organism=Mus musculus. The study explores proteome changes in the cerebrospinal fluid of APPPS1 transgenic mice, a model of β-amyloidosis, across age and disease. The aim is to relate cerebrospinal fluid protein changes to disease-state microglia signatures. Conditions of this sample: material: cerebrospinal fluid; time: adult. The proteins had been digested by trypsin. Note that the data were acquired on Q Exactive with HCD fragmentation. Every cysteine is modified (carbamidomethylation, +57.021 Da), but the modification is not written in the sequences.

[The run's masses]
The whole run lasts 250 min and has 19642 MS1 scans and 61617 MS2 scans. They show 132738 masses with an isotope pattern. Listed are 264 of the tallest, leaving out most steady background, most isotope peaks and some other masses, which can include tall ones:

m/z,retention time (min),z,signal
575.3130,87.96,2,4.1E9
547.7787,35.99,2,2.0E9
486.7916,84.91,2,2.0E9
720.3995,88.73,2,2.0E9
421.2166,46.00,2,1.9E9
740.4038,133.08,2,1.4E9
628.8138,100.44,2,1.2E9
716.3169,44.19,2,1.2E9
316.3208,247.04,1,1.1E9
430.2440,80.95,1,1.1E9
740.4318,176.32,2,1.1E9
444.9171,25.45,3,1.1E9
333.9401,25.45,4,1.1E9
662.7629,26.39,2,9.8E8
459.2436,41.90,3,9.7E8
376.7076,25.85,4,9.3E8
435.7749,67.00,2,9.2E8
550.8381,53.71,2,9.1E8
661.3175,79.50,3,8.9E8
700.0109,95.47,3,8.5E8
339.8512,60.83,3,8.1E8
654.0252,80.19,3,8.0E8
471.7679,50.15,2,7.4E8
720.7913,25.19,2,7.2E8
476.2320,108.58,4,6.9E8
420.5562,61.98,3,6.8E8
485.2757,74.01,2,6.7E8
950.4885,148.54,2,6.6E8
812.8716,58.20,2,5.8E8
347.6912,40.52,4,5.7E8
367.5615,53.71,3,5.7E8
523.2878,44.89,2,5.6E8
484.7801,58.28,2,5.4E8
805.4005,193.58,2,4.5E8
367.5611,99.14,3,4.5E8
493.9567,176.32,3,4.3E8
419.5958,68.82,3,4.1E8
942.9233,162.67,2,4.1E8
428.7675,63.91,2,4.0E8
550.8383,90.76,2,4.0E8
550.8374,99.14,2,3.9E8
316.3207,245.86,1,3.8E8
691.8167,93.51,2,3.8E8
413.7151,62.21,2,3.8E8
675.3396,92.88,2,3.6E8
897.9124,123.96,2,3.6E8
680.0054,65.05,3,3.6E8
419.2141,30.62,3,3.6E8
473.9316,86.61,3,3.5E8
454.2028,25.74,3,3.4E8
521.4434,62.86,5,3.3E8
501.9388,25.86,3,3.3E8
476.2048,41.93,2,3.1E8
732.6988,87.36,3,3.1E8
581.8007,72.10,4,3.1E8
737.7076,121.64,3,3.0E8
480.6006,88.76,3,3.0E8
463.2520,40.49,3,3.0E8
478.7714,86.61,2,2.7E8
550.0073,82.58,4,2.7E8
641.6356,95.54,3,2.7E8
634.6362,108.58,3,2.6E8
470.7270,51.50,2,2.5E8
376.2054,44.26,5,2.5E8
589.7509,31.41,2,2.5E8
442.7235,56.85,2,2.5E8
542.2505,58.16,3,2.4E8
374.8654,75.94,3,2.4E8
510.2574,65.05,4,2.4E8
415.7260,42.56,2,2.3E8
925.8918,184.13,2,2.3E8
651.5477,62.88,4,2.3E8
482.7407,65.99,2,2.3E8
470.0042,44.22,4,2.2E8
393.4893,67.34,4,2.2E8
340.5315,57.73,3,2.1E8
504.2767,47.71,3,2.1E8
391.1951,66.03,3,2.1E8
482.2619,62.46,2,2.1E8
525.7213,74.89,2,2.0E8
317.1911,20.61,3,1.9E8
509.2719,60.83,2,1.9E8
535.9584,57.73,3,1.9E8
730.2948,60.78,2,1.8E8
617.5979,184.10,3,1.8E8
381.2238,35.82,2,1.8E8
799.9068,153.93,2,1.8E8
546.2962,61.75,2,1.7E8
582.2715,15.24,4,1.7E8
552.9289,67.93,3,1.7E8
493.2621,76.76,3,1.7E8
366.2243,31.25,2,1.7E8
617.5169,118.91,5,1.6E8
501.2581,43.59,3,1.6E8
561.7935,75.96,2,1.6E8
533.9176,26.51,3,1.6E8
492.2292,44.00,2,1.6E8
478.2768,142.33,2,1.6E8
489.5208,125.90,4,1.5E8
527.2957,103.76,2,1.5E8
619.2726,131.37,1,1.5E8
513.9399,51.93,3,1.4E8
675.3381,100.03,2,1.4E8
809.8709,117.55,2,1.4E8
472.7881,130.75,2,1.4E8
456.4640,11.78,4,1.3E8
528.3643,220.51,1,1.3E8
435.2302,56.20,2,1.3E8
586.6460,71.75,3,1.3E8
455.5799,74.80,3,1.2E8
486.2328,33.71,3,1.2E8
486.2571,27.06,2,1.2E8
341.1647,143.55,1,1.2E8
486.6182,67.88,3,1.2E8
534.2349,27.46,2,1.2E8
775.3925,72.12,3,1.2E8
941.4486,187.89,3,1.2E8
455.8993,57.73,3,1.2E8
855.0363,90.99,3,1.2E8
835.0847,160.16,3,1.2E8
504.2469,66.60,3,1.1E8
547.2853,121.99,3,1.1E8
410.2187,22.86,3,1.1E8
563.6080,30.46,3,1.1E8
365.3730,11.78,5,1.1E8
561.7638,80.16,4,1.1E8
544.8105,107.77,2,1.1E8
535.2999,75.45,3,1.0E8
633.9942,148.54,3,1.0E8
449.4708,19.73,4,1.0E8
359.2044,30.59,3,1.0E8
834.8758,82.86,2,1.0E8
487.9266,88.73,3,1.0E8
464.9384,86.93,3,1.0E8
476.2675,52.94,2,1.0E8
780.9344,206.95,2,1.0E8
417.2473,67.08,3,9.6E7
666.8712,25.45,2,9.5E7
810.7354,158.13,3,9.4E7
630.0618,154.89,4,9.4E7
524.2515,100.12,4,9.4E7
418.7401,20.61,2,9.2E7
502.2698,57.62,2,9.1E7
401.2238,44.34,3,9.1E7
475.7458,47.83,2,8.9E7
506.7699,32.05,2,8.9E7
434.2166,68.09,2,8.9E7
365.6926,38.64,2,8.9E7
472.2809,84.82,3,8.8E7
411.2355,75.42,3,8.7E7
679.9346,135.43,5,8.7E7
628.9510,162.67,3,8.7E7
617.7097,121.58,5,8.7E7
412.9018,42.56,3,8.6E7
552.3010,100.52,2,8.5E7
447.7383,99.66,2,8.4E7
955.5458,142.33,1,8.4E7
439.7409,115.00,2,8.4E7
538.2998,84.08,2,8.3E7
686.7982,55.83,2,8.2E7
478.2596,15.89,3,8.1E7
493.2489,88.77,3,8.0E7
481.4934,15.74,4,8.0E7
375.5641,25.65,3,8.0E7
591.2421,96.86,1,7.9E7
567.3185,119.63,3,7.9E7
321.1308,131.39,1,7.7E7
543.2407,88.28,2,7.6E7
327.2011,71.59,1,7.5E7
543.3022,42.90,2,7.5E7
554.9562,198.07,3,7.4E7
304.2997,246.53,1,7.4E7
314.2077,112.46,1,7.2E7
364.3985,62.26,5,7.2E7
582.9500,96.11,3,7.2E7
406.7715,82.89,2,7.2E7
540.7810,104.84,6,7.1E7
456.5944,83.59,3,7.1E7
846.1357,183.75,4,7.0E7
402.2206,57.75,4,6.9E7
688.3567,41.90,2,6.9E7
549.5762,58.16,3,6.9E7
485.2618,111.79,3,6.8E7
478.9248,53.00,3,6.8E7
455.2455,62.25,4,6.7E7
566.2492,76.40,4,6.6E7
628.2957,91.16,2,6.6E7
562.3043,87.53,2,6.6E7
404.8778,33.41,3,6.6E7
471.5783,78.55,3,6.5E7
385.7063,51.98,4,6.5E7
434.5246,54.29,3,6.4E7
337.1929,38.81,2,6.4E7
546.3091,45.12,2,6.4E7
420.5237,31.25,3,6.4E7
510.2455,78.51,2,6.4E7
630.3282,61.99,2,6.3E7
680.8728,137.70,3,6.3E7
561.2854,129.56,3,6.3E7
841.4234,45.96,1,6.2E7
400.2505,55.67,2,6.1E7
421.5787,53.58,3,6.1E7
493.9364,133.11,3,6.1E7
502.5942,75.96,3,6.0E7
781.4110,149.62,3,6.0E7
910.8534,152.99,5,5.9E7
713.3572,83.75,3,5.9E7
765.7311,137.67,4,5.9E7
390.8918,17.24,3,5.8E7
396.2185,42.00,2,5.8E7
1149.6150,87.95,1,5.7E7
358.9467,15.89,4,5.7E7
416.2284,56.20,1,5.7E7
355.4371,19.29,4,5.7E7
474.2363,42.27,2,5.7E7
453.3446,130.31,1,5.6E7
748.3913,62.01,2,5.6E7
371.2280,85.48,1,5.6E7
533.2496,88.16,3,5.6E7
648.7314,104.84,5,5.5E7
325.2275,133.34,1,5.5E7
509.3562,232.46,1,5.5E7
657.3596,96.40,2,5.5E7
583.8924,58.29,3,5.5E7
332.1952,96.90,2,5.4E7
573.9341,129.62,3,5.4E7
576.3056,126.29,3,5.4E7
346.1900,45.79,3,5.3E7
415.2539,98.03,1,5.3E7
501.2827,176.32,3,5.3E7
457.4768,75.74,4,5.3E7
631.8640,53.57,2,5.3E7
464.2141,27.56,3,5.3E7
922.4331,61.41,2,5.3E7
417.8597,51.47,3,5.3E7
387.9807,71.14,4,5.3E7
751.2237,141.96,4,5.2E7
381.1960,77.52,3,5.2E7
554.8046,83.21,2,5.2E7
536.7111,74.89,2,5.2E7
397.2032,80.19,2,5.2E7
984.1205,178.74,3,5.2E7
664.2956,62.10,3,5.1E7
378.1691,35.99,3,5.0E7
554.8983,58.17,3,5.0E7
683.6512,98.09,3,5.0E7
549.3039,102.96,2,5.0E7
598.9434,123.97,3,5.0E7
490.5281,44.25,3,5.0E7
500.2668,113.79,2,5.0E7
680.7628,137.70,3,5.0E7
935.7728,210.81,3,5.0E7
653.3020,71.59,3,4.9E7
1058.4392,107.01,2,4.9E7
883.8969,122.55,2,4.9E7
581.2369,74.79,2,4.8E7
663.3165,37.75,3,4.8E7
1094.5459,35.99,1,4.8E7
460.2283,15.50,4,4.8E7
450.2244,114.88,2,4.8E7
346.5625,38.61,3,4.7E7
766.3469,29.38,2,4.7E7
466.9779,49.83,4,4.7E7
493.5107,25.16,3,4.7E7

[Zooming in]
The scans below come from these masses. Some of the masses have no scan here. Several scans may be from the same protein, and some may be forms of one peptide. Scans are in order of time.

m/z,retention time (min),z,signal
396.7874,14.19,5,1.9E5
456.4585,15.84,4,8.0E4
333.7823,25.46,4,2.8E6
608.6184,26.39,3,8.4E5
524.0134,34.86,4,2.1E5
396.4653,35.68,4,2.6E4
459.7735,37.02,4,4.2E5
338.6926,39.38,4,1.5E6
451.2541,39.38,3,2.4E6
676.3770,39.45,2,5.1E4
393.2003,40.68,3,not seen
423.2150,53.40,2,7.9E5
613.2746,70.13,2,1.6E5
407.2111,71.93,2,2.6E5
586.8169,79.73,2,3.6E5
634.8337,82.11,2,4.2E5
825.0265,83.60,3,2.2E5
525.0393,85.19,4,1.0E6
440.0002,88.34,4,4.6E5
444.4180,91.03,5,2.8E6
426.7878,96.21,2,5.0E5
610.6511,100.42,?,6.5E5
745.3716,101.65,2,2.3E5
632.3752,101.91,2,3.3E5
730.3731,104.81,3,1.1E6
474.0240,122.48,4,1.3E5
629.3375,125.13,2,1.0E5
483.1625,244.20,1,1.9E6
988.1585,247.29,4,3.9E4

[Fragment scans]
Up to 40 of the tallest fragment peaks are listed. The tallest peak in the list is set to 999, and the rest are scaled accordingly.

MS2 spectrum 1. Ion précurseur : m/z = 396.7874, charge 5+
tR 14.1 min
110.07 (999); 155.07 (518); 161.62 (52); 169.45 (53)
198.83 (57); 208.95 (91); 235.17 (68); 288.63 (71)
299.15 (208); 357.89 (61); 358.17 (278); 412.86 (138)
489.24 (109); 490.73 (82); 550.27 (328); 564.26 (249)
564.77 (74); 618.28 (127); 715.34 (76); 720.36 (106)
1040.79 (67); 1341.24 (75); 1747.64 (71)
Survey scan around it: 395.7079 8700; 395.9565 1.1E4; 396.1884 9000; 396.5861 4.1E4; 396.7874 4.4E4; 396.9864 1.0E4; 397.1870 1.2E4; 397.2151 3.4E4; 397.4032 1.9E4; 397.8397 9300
Best match: RRPESCHGFHPEENAR via the M+1 peak
Reliability: probable, 90%
Other contenders: none close
From: Voltage-dependent calcium channel subunit alpha-2/delta-3 (Cacna2d3, Q9Z1L5)
Fragment annotation: 110.07 = imm(H), 358.17 = y6++, 564.26 = b9++, 618.28 = y5, 489.24 = y4, 490.73 = b8++, 715.34 = y6

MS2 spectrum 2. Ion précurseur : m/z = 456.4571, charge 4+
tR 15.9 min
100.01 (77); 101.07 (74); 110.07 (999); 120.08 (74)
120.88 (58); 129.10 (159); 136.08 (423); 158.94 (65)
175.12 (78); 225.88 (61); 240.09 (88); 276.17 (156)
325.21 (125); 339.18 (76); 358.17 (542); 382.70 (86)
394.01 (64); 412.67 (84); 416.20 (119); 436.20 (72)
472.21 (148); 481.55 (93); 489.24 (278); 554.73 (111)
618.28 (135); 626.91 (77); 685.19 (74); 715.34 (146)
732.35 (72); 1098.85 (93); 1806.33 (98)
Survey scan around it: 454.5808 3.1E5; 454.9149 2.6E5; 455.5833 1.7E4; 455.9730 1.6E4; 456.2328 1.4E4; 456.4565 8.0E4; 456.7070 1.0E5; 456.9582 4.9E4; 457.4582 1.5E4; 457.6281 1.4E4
Best match: RPESCHGFHPEENAR
Reliability: probable, 90%
Other contenders: none close
From: Voltage-dependent calcium channel subunit alpha-2/delta-3 (Cacna2d3, Q9Z1L5)
Fragment annotation: 110.07 = imm(H), 358.17 = y6++, 489.24 = y4, 472.21 = y4-NH3, 715.34 = y6, 618.28 = y5, 554.73 = b9++, 412.67 = b7++, 175.12 = y1, 120.08 = imm(F)

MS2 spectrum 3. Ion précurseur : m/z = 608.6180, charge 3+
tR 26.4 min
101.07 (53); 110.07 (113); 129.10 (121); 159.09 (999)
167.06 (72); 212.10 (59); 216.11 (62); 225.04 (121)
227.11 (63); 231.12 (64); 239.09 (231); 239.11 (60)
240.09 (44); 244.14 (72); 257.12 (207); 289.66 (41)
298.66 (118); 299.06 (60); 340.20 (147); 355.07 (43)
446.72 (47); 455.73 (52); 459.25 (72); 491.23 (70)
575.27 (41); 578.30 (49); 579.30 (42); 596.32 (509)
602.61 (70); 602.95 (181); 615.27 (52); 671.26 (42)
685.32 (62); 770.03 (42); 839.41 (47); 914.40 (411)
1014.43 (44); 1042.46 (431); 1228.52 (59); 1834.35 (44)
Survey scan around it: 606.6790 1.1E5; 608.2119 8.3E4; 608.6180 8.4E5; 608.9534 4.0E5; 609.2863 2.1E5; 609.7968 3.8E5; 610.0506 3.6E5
Best match: SRPGESAGGDAGWPNKHT
Reliability: probable, 90%
Other contenders: none close
From: Extracellular serine/threonine protein kinase FAM20C (Fam20c, Q5MJS3)
Fragment annotation: 159.09 = imm(W), 596.32 = y5, 1042.46 = b12, 914.40 = b10, 257.12 = y2, 602.95 = p-NH3+++, 340.20 = int PNK, 298.66 = y5++, 110.07 = imm(H), 244.14 = b2, 602.61 = p-H2O+++, 227.11 = b2-NH3, 685.32 = b7, 239.11 = y2-H2O, 1228.52 = b13, 212.10 = int PN, 455.73 = y8++, 578.30 = y5-H2O, 446.72 = y8-H2O++, 839.41 = y7, 579.30 = y5-NH3, 289.66 = y5-H2O++

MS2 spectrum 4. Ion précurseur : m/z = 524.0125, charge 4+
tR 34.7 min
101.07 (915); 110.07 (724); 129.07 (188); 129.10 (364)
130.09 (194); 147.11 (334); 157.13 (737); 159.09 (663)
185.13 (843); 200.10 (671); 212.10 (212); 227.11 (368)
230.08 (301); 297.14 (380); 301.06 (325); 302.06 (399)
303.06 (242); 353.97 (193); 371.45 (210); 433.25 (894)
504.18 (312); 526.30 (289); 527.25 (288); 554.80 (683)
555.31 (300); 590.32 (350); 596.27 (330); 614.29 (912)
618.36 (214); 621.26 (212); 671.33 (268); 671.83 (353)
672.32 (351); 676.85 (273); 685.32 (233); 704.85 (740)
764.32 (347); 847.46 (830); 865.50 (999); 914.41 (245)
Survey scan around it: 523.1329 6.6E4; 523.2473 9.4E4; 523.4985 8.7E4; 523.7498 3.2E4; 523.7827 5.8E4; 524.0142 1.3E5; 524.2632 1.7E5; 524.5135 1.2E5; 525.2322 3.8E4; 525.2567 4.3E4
Relative to scan 3, this peptide measures about 269.19 Da heavier. Shared peaks include that scan's b7 and b10. Moved by the same mass, divided by the ion's charge: scan 3's y5 to 865.50 (y7 here), y5++ to 433.25 (y7++ here), y8++ to 590.32 (y10++ here).
Best match: SRPGESAGGDAGWPNKHTLR
Reliability: probable, 90%
Other contenders: none close
From: Extracellular serine/threonine protein kinase FAM20C (Fam20c, Q5MJS3)
Fragment annotation: 865.50 = y7, 101.07 = int AG-CO, 614.29 = b6, 433.25 = y7++, 704.85 = y13++, 110.07 = imm(H), 554.80 = y9++, 159.09 = imm(W), 227.11 = b2-NH3, 590.32 = y10++, 596.27 = b6-H2O, 230.08 = int GGD, 526.30 = y8++, 527.25 = b5, 914.41 = b10, 685.32 = b7, 212.10 = int PN, 129.07 = int AG

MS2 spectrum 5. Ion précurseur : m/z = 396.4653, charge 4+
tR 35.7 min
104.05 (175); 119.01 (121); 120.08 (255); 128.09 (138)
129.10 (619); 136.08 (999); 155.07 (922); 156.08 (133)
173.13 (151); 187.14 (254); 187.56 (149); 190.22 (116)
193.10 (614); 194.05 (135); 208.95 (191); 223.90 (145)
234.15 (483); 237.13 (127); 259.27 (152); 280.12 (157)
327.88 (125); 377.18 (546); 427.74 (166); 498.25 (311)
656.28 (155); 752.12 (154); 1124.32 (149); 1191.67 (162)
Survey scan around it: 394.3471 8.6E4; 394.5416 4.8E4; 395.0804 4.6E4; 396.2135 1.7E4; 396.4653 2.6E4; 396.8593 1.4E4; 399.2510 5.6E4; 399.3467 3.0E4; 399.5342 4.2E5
Best match: KKAVSPENMVTYSK via the M+1 peak
Reliability: likely, 80%
Other contenders: none close
From: OX-2 membrane glycoprotein (Cd200, O54901), if the peptide is right
Fragment annotation: 136.08 = imm(Y), 129.10 = b2++, 234.15 = y2, 498.25 = y4, 104.05 = imm(M), 427.74 = b8++

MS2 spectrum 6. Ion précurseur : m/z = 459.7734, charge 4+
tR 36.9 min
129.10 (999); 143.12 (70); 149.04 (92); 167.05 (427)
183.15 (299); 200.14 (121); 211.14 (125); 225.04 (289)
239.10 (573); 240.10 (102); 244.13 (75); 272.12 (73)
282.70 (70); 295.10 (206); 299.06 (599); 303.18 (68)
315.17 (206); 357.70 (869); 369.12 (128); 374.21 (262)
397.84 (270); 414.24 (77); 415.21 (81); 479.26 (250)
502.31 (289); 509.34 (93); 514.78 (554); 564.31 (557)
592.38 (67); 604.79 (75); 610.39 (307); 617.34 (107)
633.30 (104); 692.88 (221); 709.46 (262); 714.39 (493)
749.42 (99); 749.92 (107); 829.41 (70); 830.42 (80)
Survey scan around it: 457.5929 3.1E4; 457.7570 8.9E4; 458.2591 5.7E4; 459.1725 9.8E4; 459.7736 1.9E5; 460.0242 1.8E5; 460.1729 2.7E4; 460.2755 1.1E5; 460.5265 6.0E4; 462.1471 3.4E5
Best match: KPLIGTVVAKDPDKAQR
Reliability: confident, 99%
Other contenders: none close
From: Cadherin-5 (Cdh5, P55284)
Fragment annotation: 357.70 = y6++, 564.31 = y10++, 514.78 = y9++, 714.39 = y6, 610.39 = b6, 183.15 = int PL-CO, 502.31 = y4, 709.46 = b7, 374.21 = y3, 479.26 = y8++, 692.88 = y13++, 315.17 = int AKD, 211.14 = int PL, 200.14 = int AK, 617.34 = y5, 749.92 = y14++ iso1, 749.42 = y14++, 509.34 = b5, 415.21 = y7++, 244.13 = int KD, 829.41 = y7, 303.18 = y2, 592.38 = b6-H2O

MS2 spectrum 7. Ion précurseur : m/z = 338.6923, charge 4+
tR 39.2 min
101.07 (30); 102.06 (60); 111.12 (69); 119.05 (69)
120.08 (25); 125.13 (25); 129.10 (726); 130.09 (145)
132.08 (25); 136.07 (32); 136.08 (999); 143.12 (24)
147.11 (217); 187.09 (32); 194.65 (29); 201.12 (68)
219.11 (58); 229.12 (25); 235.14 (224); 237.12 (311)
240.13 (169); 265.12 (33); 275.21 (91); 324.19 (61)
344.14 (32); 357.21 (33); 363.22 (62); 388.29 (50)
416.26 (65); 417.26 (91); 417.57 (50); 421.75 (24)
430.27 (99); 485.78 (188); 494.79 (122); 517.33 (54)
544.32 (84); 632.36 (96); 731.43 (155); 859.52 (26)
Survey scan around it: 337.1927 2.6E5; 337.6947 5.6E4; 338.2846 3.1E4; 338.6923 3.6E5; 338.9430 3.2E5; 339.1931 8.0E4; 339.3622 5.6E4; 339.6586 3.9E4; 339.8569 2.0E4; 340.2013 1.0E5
Best match: TYVEKVDELKK
Reliability: confident, 99%
Other contenders: none close
From: Acyl-CoA-binding protein (Dbi, P31786)
Fragment annotation: 136.08 = imm(Y), 129.10 = y1-H2O, 237.12 = a2, 147.11 = y1, 485.78 = y8-H2O++, 731.43 = y6, 130.09 = y1-NH3, 494.79 = y8++, 430.27 = y7++, 632.36 = y5, 275.21 = y2, 544.32 = y9++, 201.12 = int VE-CO, 363.22 = y9+++, 102.06 = imm(E), 517.33 = y4, 417.57 = y10+++, 388.29 = y3, 265.12 = b2, 357.21 = y6-H2O++, 344.14 = int VDE, 194.65 = y3++, 859.52 = y7, 229.12 = int VE, 421.75 = y7-NH3++

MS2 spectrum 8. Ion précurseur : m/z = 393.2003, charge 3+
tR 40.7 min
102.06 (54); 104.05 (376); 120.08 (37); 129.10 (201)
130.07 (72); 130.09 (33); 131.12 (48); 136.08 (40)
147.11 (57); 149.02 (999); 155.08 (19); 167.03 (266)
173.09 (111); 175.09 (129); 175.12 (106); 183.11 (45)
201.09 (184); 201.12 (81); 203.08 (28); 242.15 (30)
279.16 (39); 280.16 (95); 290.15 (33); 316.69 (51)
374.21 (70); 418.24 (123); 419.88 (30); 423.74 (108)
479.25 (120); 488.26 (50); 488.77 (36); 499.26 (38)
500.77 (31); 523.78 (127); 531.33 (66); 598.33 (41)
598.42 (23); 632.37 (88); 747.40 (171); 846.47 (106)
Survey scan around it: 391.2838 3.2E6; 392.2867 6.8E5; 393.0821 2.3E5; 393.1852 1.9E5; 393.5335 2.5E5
Best match: MAEVDTLKDR
Reliability: confident, 99%
Other contenders: none close
From: 4Cytl1 protein (Cytl1, Q0VG51)
Fragment annotation: 104.05 = imm(M), 201.09 = int AE, 747.40 = y6, 175.09 = a2, 523.78 = y9++, 418.24 = y3, 479.25 = y8-H2O++, 173.09 = int AE-CO, 423.74 = y7++, 175.12 = y1, 846.47 = y7, 632.37 = y5, 374.21 = y6++, 531.33 = y4, 102.06 = imm(E), 316.69 = y5++, 488.26 = y8++, 290.15 = y2, 203.08 = b2

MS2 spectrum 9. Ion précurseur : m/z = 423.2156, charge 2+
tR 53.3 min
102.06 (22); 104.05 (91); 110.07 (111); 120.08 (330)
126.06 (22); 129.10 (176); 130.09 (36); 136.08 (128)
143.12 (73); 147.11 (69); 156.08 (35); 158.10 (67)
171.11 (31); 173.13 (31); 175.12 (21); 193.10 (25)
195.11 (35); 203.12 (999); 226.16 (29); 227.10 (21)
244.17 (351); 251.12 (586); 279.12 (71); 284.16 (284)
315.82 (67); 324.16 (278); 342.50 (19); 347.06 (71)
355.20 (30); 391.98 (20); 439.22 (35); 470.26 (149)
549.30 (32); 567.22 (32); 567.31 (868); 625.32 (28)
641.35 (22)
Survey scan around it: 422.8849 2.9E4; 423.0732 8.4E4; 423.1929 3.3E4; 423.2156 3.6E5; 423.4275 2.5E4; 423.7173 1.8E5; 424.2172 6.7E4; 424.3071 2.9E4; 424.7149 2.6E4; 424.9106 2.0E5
Best match: FMPPEPK
Reliability: probable, 90%
Other contenders: none close
From: Acetylcholinesterase (Ache, P21836)
Fragment annotation: 567.31 = y5, 251.12 = a2, 244.17 = y2, 120.08 = imm(F), 284.16 = y5++, 324.16 = int PPE, 129.10 = y1-H2O, 470.26 = y4, 104.05 = imm(M), 279.12 = b2, 147.11 = y1, 130.09 = y1-NH3, 195.11 = int PP, 549.30 = y5-H2O, 355.20 = y3-H2O, 226.16 = y2-H2O, 102.06 = imm(E), 227.10 = int PE

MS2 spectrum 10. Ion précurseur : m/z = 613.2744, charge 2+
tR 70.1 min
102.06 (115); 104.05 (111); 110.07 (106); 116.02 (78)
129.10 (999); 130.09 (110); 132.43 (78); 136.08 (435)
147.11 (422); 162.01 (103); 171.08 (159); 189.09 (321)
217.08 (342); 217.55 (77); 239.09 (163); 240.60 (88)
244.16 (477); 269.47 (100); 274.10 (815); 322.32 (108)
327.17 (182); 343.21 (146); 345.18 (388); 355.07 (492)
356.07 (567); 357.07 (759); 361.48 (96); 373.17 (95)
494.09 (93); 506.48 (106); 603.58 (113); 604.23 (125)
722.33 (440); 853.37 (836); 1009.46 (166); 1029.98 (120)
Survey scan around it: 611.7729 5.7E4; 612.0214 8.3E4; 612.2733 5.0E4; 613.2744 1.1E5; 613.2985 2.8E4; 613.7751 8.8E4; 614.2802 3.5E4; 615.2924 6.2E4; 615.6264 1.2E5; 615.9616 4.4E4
Best match: TDGVMGEYEPK
Reliability: confident, 99%
Other contenders: none close
From: Contactin-6 (Cntn6, Q9JMB8)
Fragment annotation: 129.10 = y1-H2O, 853.37 = y7, 274.10 = b3, 244.16 = y2, 722.33 = y6, 136.08 = imm(Y), 147.11 = y1, 345.18 = a4, 217.08 = b2, 189.09 = a2, 1009.46 = y9, 102.06 = imm(E), 104.05 = imm(M), 130.09 = y1-NH3, 373.17 = b4

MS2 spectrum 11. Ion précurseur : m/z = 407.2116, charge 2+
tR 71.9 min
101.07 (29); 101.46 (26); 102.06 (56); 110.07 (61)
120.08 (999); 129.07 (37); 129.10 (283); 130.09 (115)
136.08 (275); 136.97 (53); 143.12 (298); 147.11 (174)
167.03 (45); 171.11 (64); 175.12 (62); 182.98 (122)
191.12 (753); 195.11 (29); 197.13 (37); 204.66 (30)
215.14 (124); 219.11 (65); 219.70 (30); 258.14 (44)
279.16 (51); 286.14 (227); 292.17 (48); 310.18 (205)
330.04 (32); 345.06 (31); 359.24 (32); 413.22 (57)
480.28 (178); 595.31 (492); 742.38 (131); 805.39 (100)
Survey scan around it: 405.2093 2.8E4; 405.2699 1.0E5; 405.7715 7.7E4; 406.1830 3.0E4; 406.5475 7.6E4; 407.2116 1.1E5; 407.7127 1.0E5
Best match: AFDGLYK
Reliability: confident, 98%
Other contenders: none close
From: Semaphorin-4B (Sema4b, Q62179)
Fragment annotation: 120.08 = imm(F), 191.12 = a2, 595.31 = y5, 143.12 = int GL-CO, 129.10 = y1-H2O, 136.08 = imm(Y), 286.14 = int DGL, 310.18 = y2, 480.28 = y4, 147.11 = y1, 742.38 = y6, 130.09 = y1-NH3, 219.11 = b2, 171.11 = int GL, 292.17 = y2-H2O

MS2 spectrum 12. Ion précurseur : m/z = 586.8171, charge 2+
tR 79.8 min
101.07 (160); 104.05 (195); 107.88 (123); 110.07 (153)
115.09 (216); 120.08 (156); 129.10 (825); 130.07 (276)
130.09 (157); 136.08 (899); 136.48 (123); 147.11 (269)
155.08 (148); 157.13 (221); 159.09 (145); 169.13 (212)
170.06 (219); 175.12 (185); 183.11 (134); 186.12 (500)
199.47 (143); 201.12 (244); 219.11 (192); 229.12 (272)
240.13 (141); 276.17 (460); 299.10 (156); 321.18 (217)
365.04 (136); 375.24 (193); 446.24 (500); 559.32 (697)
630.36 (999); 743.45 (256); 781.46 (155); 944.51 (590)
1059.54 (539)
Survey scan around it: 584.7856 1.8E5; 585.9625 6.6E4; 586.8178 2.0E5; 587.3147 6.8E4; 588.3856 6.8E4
Best match: LDGGSLAISSPR
Reliability: confident, 99%
Other contenders: none close
From: Contactin-6 (Cntn6, Q9JMB8)
Fragment annotation: 630.36 = y6, 559.32 = y5, 944.51 = y10, 1059.54 = y11, 446.24 = y4, 229.12 = b2, 743.45 = y7, 201.12 = a2, 175.12 = y1

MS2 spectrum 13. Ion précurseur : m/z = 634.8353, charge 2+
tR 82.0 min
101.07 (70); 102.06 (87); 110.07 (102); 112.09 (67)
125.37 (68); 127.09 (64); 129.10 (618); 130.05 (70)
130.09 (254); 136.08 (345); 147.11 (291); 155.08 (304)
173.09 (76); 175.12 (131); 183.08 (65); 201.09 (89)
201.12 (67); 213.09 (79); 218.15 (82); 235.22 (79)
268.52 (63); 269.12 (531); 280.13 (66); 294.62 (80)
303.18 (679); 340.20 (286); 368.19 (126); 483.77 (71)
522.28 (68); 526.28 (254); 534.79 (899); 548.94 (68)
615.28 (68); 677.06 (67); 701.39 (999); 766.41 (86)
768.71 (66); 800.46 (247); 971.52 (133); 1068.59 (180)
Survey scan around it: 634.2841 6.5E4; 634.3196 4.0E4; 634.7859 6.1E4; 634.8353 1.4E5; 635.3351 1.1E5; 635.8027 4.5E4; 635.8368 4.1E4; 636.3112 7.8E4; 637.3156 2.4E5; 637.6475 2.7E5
Best match: EAPGNVGLLDQR
Reliability: confident, 99%
Other contenders: none close
From: Acetylcholinesterase (Ache, P21836)
Fragment annotation: 701.39 = y6, 534.79 = y10++, 303.18 = y2, 269.12 = int PGN, 155.08 = int PG, 526.28 = y10-NH3++, 800.46 = y7, 1068.59 = y10, 971.52 = y9, 175.12 = y1, 368.19 = int PGNV, 201.09 = b2, 102.06 = a1, 173.09 = a2, 101.07 = imm(Q), 112.09 = imm(R-NH3), 280.13 = b3-H2O, 183.08 = b2-H2O, 127.09 = int PG-CO

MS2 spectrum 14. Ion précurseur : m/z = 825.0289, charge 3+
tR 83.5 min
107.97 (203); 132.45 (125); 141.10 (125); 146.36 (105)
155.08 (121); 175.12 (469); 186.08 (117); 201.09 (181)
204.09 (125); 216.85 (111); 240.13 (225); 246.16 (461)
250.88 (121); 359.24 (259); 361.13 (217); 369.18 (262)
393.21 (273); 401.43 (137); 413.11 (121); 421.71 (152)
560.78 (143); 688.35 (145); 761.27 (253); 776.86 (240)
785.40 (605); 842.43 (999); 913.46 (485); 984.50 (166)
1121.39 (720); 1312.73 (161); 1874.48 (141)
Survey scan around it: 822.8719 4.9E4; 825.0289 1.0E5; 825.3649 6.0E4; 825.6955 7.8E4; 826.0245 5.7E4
Best match: SSGEPGCSCAQPAAEAAGPGWAQAR
Reliability: probable, 90%
Other contenders: none close
From: Extracellular serine/threonine protein kinase FAM20C (Fam20c, Q5MJS3)
Fragment annotation: 842.43 = y8, 1121.39 = b11, 785.40 = y7, 913.46 = y9, 175.12 = y1, 246.16 = y2, 393.21 = y7++, 369.18 = int PAAE, 240.13 = int PAA, 361.13 = b4, 201.09 = int AE, 984.50 = y10, 421.71 = y8++, 688.35 = y6, 155.08 = int PG

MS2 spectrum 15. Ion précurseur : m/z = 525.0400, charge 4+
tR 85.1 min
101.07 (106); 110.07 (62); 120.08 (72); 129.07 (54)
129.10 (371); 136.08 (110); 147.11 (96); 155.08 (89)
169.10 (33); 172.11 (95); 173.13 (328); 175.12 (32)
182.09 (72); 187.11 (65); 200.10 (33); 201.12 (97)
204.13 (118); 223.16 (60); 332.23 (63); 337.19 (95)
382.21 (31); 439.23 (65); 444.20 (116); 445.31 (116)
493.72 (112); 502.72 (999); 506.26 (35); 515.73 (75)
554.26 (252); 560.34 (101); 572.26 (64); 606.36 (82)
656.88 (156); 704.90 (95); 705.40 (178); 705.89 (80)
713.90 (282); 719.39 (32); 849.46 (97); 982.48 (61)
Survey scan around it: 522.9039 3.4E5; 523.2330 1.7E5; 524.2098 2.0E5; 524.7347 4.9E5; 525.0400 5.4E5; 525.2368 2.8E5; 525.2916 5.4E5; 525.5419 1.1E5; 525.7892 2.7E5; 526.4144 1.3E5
Best match: QATVGDVNTDRPGLLDLKGK
Reliability: confident, 99%
Other contenders: none close
From: Acyl-CoA-binding protein (Dbi, P31786)
Fragment annotation: 129.10 = y1-H2O, 173.13 = int TV-CO, 713.90 = y13++, 554.26 = b6-H2O, 705.40 = y13-NH3++, 656.88 = y12++, 204.13 = y2, 445.31 = y4, 101.07 = a1, 560.34 = y5, 849.46 = y16++, 201.12 = int TV, 147.11 = y1, 704.90 = y13-H2O++, 172.11 = a2, 155.08 = int PG, 606.36 = y11++, 182.09 = b2-H2O, 439.23 = b5-H2O, 187.11 = y2-NH3, 572.26 = b6, 332.23 = y3, 223.16 = y4++, 200.10 = b2, 382.21 = b4-H2O

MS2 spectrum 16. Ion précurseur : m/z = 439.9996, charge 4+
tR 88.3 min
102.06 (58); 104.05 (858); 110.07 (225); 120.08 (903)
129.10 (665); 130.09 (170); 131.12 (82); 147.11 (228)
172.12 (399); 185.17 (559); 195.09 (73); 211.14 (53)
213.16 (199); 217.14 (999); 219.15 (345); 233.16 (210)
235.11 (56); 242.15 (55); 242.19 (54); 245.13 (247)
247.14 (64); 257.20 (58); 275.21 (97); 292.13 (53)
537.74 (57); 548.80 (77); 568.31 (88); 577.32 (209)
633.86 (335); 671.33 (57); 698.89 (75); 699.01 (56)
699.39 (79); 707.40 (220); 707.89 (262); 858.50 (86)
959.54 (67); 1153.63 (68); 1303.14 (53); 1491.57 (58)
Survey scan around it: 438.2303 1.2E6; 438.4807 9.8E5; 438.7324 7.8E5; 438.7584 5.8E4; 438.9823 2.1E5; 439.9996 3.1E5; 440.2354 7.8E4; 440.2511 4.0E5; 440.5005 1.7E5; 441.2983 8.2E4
Best match: MLVFLGHTNVEQIKK
Reliability: confident, 99%
Other contenders: none close
From: Complement C1r-A subcomponent (C1ra, Q8CG16)
Fragment annotation: 217.14 = a2, 120.08 = imm(F), 104.05 = imm(M), 129.10 = y1-H2O, 185.17 = int LV-CO, 219.15 = int VF-CO, 633.86 = y11++, 707.89 = y12++ iso1, 245.13 = b2, 147.11 = y1, 110.07 = imm(H), 707.40 = y12++, 577.32 = y10++, 213.16 = int LV, 130.09 = y1-NH3, 275.21 = y2, 568.31 = y10-H2O++, 858.50 = y7, 699.39 = y12-NH3++ iso1, 548.80 = y9++, 698.89 = y12-NH3++, 195.09 = int GH, 1153.63 = y10, 959.54 = y8, 247.14 = int VF, 102.06 = imm(E), 257.20 = y2-H2O, 242.15 = int QI, 242.19 = int IK

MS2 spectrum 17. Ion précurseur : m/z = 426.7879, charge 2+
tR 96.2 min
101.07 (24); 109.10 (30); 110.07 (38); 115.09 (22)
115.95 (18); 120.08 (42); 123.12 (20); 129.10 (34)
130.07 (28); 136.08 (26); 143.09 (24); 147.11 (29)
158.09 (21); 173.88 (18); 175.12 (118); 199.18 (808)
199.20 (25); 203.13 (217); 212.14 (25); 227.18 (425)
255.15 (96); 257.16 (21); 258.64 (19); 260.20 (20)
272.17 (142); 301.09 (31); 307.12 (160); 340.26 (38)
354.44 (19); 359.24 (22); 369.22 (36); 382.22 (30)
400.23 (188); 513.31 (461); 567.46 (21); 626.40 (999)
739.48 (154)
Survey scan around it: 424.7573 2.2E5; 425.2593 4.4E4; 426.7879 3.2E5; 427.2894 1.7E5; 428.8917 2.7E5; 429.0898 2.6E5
Best match: LLLLQPR
Reliability: probable, 95%
Other contenders: none close
From: Semaphorin-4B (Sema4b, Q62179) (or a close relative)
Fragment annotation: 626.40 = y5, 199.18 = a2, 513.31 = y4, 227.18 = b2, 400.23 = y3, 739.48 = y6, 272.17 = y2, 175.12 = y1, 255.15 = y2-NH3, 340.26 = b3, 382.22 = y3-H2O, 101.07 = imm(Q), 257.16 = y4++, 158.09 = y1-NH3

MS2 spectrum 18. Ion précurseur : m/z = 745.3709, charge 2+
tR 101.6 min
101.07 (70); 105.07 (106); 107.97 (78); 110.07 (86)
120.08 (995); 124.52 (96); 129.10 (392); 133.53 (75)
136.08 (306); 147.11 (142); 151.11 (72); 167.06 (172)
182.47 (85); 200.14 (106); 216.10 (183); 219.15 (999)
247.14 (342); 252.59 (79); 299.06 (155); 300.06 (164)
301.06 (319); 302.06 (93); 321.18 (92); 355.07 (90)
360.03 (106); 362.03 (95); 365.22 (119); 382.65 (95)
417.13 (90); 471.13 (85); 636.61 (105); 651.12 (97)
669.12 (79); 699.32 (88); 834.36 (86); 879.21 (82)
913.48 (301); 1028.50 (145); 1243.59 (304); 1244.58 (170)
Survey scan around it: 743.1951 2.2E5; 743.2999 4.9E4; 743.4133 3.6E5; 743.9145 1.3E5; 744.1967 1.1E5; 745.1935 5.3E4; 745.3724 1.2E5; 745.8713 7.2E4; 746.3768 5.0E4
Best match: FVSQDTGNLYFAK
Reliability: probable, 90%
Other contenders: none close
From: Contactin-6 (Cntn6, Q9JMB8)
Fragment annotation: 219.15 = a2, 120.08 = imm(F), 129.10 = y1-H2O, 247.14 = b2, 136.08 = imm(Y), 1243.59 = y11, 913.48 = y8, 216.10 = int SQ, 1028.50 = y9, 147.11 = y1, 365.22 = y3, 200.14 = y2-H2O, 101.07 = imm(Q)

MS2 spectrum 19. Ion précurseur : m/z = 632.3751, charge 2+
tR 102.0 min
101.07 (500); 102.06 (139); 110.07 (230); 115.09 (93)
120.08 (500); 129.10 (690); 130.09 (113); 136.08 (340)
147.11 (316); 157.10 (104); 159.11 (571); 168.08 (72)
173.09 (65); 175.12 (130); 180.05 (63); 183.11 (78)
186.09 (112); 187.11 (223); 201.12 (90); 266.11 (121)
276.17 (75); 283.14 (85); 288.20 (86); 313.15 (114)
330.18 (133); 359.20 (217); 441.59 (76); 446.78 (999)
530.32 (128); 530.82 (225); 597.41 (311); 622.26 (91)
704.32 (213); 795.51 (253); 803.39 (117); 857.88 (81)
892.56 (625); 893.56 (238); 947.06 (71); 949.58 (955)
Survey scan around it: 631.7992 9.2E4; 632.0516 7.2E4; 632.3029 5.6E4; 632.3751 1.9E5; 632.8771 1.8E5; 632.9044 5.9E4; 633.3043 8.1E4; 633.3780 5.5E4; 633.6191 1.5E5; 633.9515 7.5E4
Best match: SVQGPPTPLVLR
Reliability: confident, 99%
Other contenders: none close
From: Contactin-6 (Cntn6, Q9JMB8)
Fragment annotation: 446.78 = y8++, 949.58 = y9, 892.56 = y8, 159.11 = a2, 101.07 = imm(Q), 597.41 = y5, 795.51 = y7, 530.82 = y10-NH3++, 187.11 = b2, 175.12 = y1, 530.32 = y10-H2O++, 186.09 = int QG, 288.20 = y2, 283.14 = int QGP

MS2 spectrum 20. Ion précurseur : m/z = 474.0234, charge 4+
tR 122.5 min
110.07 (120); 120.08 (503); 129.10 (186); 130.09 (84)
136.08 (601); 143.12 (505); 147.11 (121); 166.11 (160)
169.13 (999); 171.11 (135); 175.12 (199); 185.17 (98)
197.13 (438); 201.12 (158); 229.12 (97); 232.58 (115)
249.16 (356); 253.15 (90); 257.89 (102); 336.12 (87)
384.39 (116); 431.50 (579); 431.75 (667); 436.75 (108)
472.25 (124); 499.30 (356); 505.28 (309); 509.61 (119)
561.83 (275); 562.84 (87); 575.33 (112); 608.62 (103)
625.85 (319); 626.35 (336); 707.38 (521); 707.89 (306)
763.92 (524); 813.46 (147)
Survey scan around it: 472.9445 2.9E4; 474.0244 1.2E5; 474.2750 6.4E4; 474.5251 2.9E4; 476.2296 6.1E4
Best match: VAPVLYQLHLEALDRR
Reliability: confident, 99%
Other contenders: none close
From: Extracellular serine/threonine protein kinase FAM20C (Fam20c, Q5MJS3)
Fragment annotation: 431.75 = y14++++ iso1, 136.08 = imm(Y), 431.50 = y14++++, 763.92 = y12++, 707.38 = y11++, 143.12 = a2, 626.35 = y10++ iso1, 625.85 = y10++, 505.28 = y8++, 561.83 = y9++, 175.12 = y1, 166.11 = y2++, 813.46 = y13++, 171.11 = b2, 110.07 = imm(H), 509.61 = y12+++, 436.75 = y7++

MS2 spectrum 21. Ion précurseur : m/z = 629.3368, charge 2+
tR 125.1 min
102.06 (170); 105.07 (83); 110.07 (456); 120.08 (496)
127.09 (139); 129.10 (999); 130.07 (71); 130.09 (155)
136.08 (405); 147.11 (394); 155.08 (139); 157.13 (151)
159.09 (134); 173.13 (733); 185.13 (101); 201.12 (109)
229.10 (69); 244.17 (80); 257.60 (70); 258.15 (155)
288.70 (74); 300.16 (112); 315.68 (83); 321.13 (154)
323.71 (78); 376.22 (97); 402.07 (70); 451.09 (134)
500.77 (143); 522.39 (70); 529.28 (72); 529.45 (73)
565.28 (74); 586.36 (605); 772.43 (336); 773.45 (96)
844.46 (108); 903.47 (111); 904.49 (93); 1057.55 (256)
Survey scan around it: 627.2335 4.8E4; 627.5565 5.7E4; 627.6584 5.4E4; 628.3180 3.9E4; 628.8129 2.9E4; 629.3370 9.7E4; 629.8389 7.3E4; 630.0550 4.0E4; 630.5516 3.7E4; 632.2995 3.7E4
Best match: SLGPMWPITQK
Reliability: confident, 99%
Other contenders: none close
From: Carbohydrate sulfotransferase 15 (Chst15, Q91XQ5)
Fragment annotation: 129.10 = y1-H2O, 173.13 = a2, 586.36 = y5, 147.11 = y1, 772.43 = y6, 1057.55 = y9, 130.09 = y1-NH3, 258.15 = b3, 500.77 = y8++, 127.09 = int GP-CO, 155.08 = int GP, 159.09 = imm(W), 903.47 = y7, 201.12 = b2, 376.22 = y3, 529.28 = y9++, 229.10 = int PM

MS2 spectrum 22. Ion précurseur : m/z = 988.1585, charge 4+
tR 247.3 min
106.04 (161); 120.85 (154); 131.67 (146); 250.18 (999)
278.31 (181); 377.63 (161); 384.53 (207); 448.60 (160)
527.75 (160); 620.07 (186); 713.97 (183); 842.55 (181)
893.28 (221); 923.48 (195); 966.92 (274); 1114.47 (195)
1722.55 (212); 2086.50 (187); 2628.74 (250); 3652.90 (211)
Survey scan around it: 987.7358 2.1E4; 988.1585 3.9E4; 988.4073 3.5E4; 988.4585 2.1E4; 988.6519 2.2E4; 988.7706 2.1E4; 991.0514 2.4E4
Best match: no peptide assigned

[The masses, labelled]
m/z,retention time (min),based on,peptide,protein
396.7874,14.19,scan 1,RRPESCHGFHPEENAR via the M+1 peak,Cacna2d3
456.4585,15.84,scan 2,RPESCHGFHPEENAR,Cacna2d3
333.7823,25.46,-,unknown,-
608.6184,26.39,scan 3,SRPGESAGGDAGWPNKHT,Fam20c
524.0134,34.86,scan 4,SRPGESAGGDAGWPNKHTLR,Fam20c
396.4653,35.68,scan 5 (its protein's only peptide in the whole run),KKAVSPENMVTYSK via the M+1 peak (uncertain),"Cd200, if the peptide is right (rests on one peptide)"
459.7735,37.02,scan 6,KPLIGTVVAKDPDKAQR,Cdh5
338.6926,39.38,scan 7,TYVEKVDELKK,Dbi
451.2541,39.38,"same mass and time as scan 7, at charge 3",TYVEKVDELKK,Dbi
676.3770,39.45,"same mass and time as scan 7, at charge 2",TYVEKVDELKK,Dbi
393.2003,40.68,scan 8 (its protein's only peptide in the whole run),MAEVDTLKDR,Cytl1 (rests on one peptide)
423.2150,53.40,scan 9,FMPPEPK,Ache
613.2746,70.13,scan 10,TDGVMGEYEPK,Cntn6
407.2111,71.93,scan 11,AFDGLYK,Sema4b
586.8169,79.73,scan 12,LDGGSLAISSPR,Cntn6
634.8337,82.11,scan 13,EAPGNVGLLDQR,Ache
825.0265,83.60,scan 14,SSGEPGCSCAQPAAEAAGPGWAQAR,Fam20c
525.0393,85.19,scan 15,QATVGDVNTDRPGLLDLKGK,Dbi
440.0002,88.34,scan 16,MLVFLGHTNVEQIKK,C1ra
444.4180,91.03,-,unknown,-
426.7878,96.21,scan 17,LLLLQPR,Sema4b (or a close relative)
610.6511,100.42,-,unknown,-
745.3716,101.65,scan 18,FVSQDTGNLYFAK,Cntn6
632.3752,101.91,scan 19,SVQGPPTPLVLR,Cntn6
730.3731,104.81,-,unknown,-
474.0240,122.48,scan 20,VAPVLYQLHLEALDRR,Fam20c
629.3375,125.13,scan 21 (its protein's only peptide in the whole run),SLGPMWPITQK,Chst15 (rests on one peptide)
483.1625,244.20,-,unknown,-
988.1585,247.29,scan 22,unknown,-

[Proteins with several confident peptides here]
- Scans 1 and 2: 2 peptides of Voltage-dependent calcium channel subunit alpha-2/delta-3 (Cacna2d3, Q9Z1L5). These scans cover residues 1050-1065 of its 1091 residues.
- Scans 3, 4, 14 and 20: 4 peptides of Extracellular serine/threonine protein kinase FAM20C (Fam20c, Q5MJS3). These scans cover residues 40-84 and 529-544 of its 579 residues.
- Scans 7 and 15: 2 peptides of Acyl-CoA-binding protein (Dbi, P31786). These scans cover residues 34-53 and 73-83 of its 87 residues.
- Scans 9 and 13: 2 peptides of Acetylcholinesterase (Ache, P21836). These scans cover residues 78-84 and 197-208 of its 614 residues.
- Scans 10, 12, 18 and 19: 4 peptides of Contactin-6 (Cntn6, Q9JMB8). These scans cover residues 79-90, 173-185 and 206-228 of its 1028 residues.
- Scans 11 and 17: 2 peptides of Semaphorin-4B (Sema4b, Q62179). These scans cover residues 356-362 and 424-430 of its 823 residues. 1 of the peptides could also come from a close relative.